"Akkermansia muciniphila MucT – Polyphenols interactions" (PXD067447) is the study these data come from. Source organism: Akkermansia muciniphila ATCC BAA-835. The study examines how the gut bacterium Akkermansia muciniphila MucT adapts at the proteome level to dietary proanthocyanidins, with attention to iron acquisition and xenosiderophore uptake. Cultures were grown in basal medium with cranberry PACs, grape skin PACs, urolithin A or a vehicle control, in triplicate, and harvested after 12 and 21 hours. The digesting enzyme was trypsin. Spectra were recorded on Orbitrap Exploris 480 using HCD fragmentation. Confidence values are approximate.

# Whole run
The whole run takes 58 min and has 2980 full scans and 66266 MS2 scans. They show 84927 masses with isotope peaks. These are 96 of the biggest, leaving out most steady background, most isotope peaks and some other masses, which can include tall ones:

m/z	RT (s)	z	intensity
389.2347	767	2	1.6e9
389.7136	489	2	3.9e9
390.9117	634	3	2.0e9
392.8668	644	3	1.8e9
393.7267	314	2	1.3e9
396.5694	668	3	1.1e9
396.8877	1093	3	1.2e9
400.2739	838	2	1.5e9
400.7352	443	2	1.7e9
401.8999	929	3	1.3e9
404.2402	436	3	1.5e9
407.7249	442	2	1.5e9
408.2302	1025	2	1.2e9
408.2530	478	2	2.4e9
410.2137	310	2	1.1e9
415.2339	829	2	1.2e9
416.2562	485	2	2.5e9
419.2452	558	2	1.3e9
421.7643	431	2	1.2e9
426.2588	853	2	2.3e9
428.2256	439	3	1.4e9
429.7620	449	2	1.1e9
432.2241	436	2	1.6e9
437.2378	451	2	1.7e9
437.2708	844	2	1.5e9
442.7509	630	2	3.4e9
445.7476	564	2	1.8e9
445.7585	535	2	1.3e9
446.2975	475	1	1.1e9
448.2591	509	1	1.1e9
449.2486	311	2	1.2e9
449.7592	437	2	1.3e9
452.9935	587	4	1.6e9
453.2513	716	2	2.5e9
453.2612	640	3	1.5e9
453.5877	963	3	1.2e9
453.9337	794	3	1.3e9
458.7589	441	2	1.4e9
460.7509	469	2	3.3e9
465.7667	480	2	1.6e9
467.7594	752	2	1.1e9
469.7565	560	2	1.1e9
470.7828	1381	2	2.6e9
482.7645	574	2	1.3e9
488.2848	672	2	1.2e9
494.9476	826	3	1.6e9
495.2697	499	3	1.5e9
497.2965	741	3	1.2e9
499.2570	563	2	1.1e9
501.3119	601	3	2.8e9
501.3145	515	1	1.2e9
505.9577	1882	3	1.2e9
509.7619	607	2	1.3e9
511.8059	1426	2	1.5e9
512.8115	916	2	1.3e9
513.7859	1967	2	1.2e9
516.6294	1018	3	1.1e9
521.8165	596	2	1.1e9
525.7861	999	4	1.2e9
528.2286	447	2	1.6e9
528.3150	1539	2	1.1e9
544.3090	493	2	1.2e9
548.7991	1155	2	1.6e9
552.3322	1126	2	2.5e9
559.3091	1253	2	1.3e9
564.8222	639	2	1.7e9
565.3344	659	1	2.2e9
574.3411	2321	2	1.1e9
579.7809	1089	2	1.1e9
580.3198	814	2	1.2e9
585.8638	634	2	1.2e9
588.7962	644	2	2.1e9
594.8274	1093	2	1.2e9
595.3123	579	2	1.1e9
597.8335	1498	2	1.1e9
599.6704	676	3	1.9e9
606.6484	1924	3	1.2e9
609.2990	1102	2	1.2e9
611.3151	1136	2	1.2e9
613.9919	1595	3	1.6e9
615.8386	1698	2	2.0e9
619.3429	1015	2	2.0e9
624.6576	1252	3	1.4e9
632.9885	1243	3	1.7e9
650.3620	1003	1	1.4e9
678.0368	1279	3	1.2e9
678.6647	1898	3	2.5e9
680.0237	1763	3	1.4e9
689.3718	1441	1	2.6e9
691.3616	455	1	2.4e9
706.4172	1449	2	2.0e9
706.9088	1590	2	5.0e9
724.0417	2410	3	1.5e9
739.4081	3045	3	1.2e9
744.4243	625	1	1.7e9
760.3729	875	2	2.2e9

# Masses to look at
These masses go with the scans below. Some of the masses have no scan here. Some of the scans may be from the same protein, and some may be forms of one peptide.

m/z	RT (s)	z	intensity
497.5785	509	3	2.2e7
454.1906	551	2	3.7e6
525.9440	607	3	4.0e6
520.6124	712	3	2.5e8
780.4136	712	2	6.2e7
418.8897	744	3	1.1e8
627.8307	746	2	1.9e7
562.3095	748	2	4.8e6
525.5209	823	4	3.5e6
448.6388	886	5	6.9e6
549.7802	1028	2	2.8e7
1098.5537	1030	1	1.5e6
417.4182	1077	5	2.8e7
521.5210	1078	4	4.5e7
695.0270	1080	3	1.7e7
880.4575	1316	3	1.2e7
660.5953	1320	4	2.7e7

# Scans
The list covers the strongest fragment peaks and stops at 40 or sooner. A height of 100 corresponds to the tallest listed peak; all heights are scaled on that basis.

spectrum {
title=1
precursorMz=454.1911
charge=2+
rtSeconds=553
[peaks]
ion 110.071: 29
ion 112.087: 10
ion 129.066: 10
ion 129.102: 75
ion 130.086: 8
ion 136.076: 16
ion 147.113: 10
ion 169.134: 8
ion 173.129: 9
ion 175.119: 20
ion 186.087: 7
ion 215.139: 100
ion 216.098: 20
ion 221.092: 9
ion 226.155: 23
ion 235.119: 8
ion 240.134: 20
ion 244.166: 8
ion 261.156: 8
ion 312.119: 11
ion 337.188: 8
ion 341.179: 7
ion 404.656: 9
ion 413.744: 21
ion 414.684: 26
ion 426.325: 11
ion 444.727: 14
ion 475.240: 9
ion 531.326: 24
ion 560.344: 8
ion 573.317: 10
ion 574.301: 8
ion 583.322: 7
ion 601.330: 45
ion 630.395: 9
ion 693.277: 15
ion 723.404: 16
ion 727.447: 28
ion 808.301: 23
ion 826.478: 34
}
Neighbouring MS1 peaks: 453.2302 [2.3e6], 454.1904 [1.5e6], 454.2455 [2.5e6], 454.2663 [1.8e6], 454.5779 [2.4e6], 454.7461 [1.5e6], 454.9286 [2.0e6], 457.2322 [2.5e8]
Candidate peptides:
#1 VDCDHYR (confident)
Peaks accounted for:
  110.071 Imm-H
  112.087 Imm-R-17
  136.076 Imm-Y
  175.119 y1
  404.656 y6^2
  475.240 y3
  693.277 y5
  808.301 y6

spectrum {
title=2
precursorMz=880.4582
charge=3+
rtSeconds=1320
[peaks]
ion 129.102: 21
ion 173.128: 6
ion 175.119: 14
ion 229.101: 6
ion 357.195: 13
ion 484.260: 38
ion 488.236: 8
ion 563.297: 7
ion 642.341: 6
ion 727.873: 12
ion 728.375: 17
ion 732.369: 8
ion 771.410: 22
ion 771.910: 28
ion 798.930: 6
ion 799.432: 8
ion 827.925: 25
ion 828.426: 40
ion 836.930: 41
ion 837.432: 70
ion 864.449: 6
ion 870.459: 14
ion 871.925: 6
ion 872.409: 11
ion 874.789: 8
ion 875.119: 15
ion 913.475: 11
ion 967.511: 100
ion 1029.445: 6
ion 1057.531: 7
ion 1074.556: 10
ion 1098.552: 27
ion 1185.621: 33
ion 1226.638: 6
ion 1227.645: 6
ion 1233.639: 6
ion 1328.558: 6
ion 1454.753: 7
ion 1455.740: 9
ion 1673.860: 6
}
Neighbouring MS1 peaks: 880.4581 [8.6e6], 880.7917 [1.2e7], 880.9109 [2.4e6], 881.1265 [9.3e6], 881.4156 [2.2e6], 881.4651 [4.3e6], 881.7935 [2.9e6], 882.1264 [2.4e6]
Candidate peptides:
#1 SLAERVQESGKPMKMPPLNAYHR (fairly confident)
Peaks accounted for:
  173.128 a2
  175.119 y1
  229.101 int. PM
  357.195 int. KPM
  484.260 y8^2
  488.236 int. PMKM
  727.873 y12^2
  728.375 y12^2 isotope
  771.410 b14^2
  771.910 b14^2 isotope
  827.925 b15-18^2
  828.426 b15-18^2 isotope
  836.930 b15^2
  837.432 b15^2 isotope
  870.459 y7
  874.789 precursor-17^3
  875.119 precursor-17^3 isotope
  913.475 b8
  967.511 y8
  1057.531 b10
  1074.556 b20-17^2
  1098.552 y9
  1185.621 b11
  1226.638 y10
  1227.645 y10 isotope
  1454.753 y12
Probable second peptide in the scan: IYRPSDTCFDEMKR [z=2] - y4 563.297, b6 732.369, y8 1029.445, y11 1328.558

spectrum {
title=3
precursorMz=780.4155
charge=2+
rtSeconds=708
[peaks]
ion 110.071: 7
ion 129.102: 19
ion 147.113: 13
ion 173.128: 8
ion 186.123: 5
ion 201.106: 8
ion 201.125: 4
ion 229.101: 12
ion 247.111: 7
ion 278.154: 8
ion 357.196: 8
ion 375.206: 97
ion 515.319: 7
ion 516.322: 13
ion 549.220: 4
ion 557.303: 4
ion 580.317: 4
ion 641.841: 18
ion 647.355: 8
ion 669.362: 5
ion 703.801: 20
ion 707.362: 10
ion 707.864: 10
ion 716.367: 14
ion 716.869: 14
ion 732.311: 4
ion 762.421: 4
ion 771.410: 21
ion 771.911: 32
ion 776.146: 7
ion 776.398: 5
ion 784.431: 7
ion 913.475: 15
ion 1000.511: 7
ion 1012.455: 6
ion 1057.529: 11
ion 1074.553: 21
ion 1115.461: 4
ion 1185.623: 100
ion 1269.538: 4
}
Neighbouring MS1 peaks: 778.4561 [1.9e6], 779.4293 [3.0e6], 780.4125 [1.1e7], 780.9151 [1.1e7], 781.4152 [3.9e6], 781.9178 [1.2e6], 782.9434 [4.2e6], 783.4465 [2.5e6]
Compared with scan 2, this peptide measures about 1079.54 Da lighter. Shared peaks include scan 2's b8, b10 and b11. Shifted by that mass: scan 2's y12 to 375.206 (y3 here).
Candidate peptides:
#1 SLAERVQESGKPMK (confident)
Peaks accounted for:
  129.102 y1-18
  147.113 y1
  173.128 a2
  186.123 int. GK
  201.106 int. PM-28
  201.125 b2
  229.101 int. PM
  278.154 y2
  357.196 y3-18
  375.206 y3
  557.303 b5
  580.317 y10^2
  641.841 b12^2
  647.355 y6
  707.362 b13^2
  707.864 b13^2 isotope
  771.410 precursor-18^2
  771.911 precursor-18^2 isotope
  776.398 y7
  784.431 b7
  913.475 b8
  1000.511 b9
  1057.529 b10
  1185.623 b11

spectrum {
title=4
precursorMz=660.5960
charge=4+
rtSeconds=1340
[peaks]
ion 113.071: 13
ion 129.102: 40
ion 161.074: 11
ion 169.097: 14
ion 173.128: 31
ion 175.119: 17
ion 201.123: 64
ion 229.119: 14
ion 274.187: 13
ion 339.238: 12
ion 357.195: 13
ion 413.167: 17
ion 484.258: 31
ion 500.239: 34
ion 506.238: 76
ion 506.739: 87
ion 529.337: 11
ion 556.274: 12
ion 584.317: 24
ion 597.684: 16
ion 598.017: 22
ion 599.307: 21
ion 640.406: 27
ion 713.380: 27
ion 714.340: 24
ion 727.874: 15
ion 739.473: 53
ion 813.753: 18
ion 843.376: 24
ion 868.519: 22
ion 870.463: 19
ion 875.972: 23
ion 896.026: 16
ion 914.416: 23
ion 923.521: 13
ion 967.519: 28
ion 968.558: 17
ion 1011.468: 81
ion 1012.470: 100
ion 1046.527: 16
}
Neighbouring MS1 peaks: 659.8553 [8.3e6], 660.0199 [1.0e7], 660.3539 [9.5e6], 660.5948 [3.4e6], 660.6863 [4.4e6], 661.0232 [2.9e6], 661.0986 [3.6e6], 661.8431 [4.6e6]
Same neutral mass as scan 2, in a different charge state and at about the same time. The peaks in common include that scan's y1, y7, y8, y8^2 and y12^2.
Candidate peptides:
#1 SLAERVQESGKPMKMPPLNAYHR (tentative)
Peaks accounted for:
  173.128 a2
  175.119 y1
  201.123 b2
  357.195 int. KPM
  484.258 y8^2
  727.874 y12^2
  813.753 y21^3
  870.463 y7
  967.519 y8
Probable second peptide in the scan: EVPLKTTVVPAEDVGMHR [z=3] - b2 229.119, y4 500.239, y5 599.307, y6 714.340, y7 843.376, b8 868.519, y8 914.416, y9 1011.468

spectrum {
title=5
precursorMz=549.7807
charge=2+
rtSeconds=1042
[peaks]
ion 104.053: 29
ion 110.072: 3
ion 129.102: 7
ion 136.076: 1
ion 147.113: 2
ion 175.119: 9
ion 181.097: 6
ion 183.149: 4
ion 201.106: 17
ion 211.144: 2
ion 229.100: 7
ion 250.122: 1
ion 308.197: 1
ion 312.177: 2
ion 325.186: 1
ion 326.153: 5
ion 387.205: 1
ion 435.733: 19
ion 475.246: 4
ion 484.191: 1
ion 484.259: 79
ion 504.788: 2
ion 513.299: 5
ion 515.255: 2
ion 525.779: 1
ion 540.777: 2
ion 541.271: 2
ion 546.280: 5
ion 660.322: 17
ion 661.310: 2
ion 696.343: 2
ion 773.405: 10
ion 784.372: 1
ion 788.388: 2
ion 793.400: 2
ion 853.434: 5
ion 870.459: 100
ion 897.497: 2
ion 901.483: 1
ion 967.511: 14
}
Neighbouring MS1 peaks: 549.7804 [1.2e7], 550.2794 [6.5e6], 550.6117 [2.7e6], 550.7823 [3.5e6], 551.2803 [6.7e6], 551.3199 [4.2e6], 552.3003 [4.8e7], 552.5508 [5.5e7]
Relative to scan 2, this peptide measures about 1540.81 Da lighter. Recurring here: scan 2's y1, y7, y8 and y8^2.
Candidate peptides:
#1 MPPLNAYHR (confident)
Peaks accounted for:
  104.053 Imm-M
  110.072 Imm-H
  136.076 Imm-Y
  175.119 y1
  183.149 int. PL-28
  201.106 a2
  211.144 int. PL
  229.100 b2
  308.197 int. PPL
  312.177 y2
  325.186 int. PLN
  326.153 b3
  387.205 y6^2
  435.733 y7^2
  475.246 y3
  484.259 y8^2
  540.777 precursor-18^2
  541.271 precursor-17^2
  546.280 y4
  660.322 y5
  696.343 int. PLNAYH
  773.405 y6
  853.434 y7-17
  870.459 y7
  967.511 y8

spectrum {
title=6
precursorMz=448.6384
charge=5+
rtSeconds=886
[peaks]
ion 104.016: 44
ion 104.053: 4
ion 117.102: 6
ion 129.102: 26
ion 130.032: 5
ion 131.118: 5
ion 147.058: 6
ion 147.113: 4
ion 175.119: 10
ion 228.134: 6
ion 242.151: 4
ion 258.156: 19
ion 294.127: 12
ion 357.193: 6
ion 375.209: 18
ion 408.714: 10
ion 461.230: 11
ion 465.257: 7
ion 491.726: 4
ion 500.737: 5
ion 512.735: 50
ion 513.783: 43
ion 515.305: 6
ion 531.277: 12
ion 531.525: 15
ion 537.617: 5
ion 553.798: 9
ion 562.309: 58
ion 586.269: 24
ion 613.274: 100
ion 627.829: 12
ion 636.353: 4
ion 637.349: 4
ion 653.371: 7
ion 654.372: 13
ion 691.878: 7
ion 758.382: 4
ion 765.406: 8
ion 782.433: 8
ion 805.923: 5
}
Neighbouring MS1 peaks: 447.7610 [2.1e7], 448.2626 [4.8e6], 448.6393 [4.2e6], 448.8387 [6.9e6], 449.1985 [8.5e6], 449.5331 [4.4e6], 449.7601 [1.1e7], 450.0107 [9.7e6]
Candidate peptides:
#1 VQESGKPMKMPPLNAYHRR (confident)
Peaks accounted for:
  104.053 Imm-M
  175.119 y1
  228.134 b2
  357.193 int. KPM
  375.209 y9^3
  408.714 y6^2
  465.257 y7^2
  513.783 y8^2
  537.617 y13^3
  553.798 y9-17^2
  562.309 y9^2
  627.829 y10^2
  691.878 y11^2
  805.923 y13^2

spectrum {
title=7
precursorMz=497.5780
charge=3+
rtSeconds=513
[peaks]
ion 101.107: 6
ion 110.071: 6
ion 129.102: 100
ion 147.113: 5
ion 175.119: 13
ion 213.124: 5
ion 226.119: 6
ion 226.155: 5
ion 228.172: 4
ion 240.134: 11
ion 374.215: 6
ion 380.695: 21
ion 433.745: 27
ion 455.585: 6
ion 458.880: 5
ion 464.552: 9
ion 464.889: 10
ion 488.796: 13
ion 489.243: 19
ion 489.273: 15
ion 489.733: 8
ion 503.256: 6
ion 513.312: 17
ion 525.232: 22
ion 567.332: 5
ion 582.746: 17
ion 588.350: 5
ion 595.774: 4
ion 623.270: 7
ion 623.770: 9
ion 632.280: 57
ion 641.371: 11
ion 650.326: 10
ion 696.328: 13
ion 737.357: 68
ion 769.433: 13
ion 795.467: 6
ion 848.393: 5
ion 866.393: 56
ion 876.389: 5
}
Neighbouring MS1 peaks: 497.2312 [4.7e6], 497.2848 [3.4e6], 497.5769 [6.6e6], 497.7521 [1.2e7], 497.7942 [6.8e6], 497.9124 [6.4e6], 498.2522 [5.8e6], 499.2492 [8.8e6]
Candidate peptides:
#1 VKVDC[Propionamide]DHYRER (leaning)
Peaks accounted for:
  101.107 Imm-K
  110.071 Imm-H
  175.119 y1
  213.124 b4-17^2
  228.172 b2
  380.695 y5^2
  464.552 y10^3
  464.889 y10^3 isotope
  525.232 y7^2
  582.746 y8^2
  623.270 y9-18^2
  623.770 y9-17^2
  632.280 y9^2
  696.328 y10^2

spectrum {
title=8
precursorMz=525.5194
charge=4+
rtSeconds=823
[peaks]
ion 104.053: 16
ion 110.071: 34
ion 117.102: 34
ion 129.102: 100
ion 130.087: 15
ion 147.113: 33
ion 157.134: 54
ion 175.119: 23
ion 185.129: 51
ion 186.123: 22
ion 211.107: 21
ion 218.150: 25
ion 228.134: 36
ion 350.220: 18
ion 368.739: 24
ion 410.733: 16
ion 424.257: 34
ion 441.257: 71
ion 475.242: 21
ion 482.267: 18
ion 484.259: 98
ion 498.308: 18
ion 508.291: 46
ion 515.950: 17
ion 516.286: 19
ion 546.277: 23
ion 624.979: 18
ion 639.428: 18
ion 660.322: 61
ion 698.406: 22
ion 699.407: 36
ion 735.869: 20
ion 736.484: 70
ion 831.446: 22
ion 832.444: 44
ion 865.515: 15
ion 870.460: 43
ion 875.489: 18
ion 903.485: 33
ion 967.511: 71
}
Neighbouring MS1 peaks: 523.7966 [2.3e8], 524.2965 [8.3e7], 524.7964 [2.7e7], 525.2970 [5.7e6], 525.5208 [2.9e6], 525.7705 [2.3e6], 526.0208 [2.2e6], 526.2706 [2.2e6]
Candidate peptides:
#1 VQESGKPMKM[Oxidation]PPLNAYHR (tentative)
#2 VQESGKPM[Oxidation]KMPPLNAYHR (tentative)
Positional isomers that this scan does not fully resolve.
Peaks accounted for, taking the likeliest candidate:
  104.053 Imm-M
  110.071 Imm-H
  175.119 y1
  211.107 b2-17
  228.134 b2
  475.242 y3
  484.259 y8^2
  546.277 y4
  660.322 y5
  735.869 y12^2
  870.460 y7
  967.511 y8

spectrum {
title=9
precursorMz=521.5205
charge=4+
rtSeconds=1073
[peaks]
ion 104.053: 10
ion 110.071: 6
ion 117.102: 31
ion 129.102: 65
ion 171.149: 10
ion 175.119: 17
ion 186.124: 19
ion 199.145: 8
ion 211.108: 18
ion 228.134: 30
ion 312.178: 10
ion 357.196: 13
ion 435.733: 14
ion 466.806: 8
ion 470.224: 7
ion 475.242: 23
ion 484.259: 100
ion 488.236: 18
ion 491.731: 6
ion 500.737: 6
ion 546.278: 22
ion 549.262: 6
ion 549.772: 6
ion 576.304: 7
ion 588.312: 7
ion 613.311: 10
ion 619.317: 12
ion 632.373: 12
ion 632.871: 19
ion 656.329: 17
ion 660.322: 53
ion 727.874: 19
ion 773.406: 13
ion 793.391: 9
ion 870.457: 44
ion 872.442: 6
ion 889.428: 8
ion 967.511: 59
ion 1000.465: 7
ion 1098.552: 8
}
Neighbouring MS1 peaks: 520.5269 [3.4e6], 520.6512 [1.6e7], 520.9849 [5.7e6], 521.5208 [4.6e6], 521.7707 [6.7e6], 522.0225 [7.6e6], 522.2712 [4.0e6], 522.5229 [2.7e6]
Against scan 6, the neutral mass is about 156.10 Da lighter. Recurring here: that scan's b2 and y1. Moved by the same mass, divided by the ion's charge: that scan's y8^2 to 435.733 (y7^2 here), y9^2 to 484.259 (y8^2 here), y13^2 to 727.874 (y12^2 here).
Candidate peptides:
#1 VQESGKPMKMPPLNAYHR (confident)
Peaks accounted for:
  104.053 Imm-M
  110.071 Imm-H
  175.119 y1
  186.124 int. GK
  211.108 b2-17
  228.134 b2
  312.178 y2
  357.196 int. KPM
  435.733 y7^2
  475.242 y3
  484.259 y8^2
  488.236 int. PMKM
  546.278 y4
  576.304 y15^3
  619.317 y16^3
  660.322 y5
  727.874 y12^2
  773.406 y6
  870.457 y7
  967.511 y8
  1098.552 y9

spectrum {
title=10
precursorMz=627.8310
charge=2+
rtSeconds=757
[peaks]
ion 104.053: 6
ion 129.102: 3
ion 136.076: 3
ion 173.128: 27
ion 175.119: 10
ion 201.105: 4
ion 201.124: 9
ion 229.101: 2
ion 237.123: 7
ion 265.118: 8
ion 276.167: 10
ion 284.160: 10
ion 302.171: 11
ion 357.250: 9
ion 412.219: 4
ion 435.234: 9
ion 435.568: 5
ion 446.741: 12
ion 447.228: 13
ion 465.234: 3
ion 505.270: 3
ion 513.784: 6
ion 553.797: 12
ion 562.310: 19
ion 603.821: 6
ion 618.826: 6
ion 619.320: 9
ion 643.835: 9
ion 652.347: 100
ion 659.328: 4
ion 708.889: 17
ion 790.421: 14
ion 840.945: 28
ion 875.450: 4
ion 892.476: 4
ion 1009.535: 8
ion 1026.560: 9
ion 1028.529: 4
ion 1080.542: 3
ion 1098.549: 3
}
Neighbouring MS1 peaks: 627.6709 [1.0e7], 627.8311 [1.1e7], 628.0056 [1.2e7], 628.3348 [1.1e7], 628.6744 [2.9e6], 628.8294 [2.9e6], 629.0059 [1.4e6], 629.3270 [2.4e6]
Against scan 5, this peptide measures about 156.10 Da heavier. The peaks in common include scan 5's b2 and y1. Moved by the same mass, divided by the ion's charge: that scan's y7 to 1026.560 (y8 here), y7^2 to 513.784 (y8^2 here), y8^2 to 562.310 (y9^2 here).
Candidate peptides:
#1 MPPLNAYHRR (fairly confident)
Peaks accounted for:
  104.053 Imm-M
  136.076 Imm-Y
  175.119 y1
  201.105 a2
  229.101 b2
  505.270 y8-17^2
  513.784 y8^2
  553.797 y9-17^2
  562.310 y9^2
  618.826 precursor-18^2
  619.320 precursor-17^2
  1009.535 y8-17
  1026.560 y8
  1080.542 b9

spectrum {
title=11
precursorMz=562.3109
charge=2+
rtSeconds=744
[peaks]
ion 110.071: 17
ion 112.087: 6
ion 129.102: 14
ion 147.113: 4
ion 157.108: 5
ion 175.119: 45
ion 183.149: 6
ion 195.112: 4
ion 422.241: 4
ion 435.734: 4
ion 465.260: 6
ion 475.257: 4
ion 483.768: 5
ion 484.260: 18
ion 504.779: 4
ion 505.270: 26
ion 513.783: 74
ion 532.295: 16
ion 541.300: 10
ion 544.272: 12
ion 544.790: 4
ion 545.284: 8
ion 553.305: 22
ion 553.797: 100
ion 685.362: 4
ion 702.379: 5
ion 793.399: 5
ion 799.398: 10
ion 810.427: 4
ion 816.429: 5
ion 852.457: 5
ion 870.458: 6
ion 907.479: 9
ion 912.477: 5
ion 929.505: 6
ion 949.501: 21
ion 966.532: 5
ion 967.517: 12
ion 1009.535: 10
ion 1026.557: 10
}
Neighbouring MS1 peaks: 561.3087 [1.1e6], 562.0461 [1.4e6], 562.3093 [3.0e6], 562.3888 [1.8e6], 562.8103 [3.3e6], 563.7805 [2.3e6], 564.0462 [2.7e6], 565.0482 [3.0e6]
Compared with scan 10, this peptide measures about 131.04 Da lighter. Shared peaks include scan 10's y1, y8 and y8^2. Moved by the same mass: that scan's b9 to 949.501 (b8 here).
Candidate peptides:
#1 PPLNAYHRR (confident)
Peaks accounted for:
  110.071 Imm-H
  112.087 Imm-R-17
  157.108 y1-18
  175.119 y1
  195.112 b2
  422.241 b4
  465.260 y7^2
  475.257 b8^2
  505.270 y8-17^2
  513.783 y8^2
  553.305 precursor-18^2
  553.797 precursor-17^2
  702.379 y5
  793.399 b7
  799.398 y6-17
  816.429 y6
  912.477 y7-17
  929.505 y7
  949.501 b8
  1009.535 y8-17
  1026.557 y8

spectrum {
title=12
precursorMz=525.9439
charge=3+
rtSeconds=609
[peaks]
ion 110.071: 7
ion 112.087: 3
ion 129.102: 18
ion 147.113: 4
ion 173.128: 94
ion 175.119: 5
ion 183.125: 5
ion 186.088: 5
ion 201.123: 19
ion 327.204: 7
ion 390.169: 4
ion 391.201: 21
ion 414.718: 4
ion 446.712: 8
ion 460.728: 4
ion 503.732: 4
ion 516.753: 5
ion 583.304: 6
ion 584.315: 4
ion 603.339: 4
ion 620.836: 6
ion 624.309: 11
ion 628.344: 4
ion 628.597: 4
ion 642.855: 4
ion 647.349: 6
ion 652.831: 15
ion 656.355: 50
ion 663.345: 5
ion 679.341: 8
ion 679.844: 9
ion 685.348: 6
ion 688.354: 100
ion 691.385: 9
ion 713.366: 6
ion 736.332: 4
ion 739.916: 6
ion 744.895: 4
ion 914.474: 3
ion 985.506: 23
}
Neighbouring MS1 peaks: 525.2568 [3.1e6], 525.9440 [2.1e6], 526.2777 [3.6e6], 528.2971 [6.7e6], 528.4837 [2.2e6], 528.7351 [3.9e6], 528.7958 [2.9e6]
Against scan 3, this peptide measures about 15.99 Da heavier. Shared peaks include that scan's b2 and y1. Shifted by that mass: scan 3's y3 to 391.201, y6 to 663.345.
Candidate peptides:
#1 SLAERVQESGKPM[Oxidation]K (confident)
Peaks accounted for:
  112.087 Imm-R-17
  129.102 y1-18
  147.113 y1
  173.128 a2
  201.123 b2
  327.204 y3-64
  391.201 y3
  460.728 y8^2
  584.315 b11-18^2
  620.836 y11-64^2
  652.831 y11^2
  656.355 y12-64^2
  663.345 y6
  679.341 y12-18^2
  679.844 y12-17^2
  688.354 y12^2
  744.895 y13^2

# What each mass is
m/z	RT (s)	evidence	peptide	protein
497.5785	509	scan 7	VKVDC[Propionamide]DHYRER (uncertain)	KH domain-containing protein (A0A2N8HZ16), if the peptide is right
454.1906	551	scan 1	VDCDHYR	KH domain-containing protein (A0A2N8HZ16)
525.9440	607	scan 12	SLAERVQESGKPM[Oxidation]K	KH domain-containing protein (A0A2N8HZ16)
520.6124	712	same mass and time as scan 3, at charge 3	SLAERVQESGKPMK	KH domain-containing protein (A0A2N8HZ16)
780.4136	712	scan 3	SLAERVQESGKPMK	KH domain-containing protein (A0A2N8HZ16)
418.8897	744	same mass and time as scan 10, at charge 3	MPPLNAYHRR	KH domain-containing protein (A0A2N8HZ16)
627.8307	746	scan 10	MPPLNAYHRR	KH domain-containing protein (A0A2N8HZ16)
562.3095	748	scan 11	PPLNAYHRR	KH domain-containing protein (A0A2N8HZ16)
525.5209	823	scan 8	VQESGKPMKM[Oxidation]PPLNAYHR (site uncertain)	KH domain-containing protein (A0A2N8HZ16)
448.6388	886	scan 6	VQESGKPMKMPPLNAYHRR	KH domain-containing protein (A0A2N8HZ16)
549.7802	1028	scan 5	MPPLNAYHR	KH domain-containing protein (A0A2N8HZ16)
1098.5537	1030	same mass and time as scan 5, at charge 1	MPPLNAYHR	KH domain-containing protein (A0A2N8HZ16)
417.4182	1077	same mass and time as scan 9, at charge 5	VQESGKPMKMPPLNAYHR	KH domain-containing protein (A0A2N8HZ16)
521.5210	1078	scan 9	VQESGKPMKMPPLNAYHR	KH domain-containing protein (A0A2N8HZ16)
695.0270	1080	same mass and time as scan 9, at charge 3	VQESGKPMKMPPLNAYHR	KH domain-containing protein (A0A2N8HZ16)
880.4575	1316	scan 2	SLAERVQESGKPMKMPPLNAYHR	KH domain-containing protein (A0A2N8HZ16)
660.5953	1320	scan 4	SLAERVQESGKPMKMPPLNAYHR (uncertain)	KH domain-containing protein (A0A2N8HZ16), if the peptide is right

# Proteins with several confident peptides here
- Scans 1, 2, 3, 5, 6, 8, 9, 10, 11 and 12: 8 peptides of KH domain-containing protein (CXT95_09190, A0A2N8HZ16). These scans cover residues 76-82 and 95-118 of its 149 residues. Scans 4 and 7 may belong here too.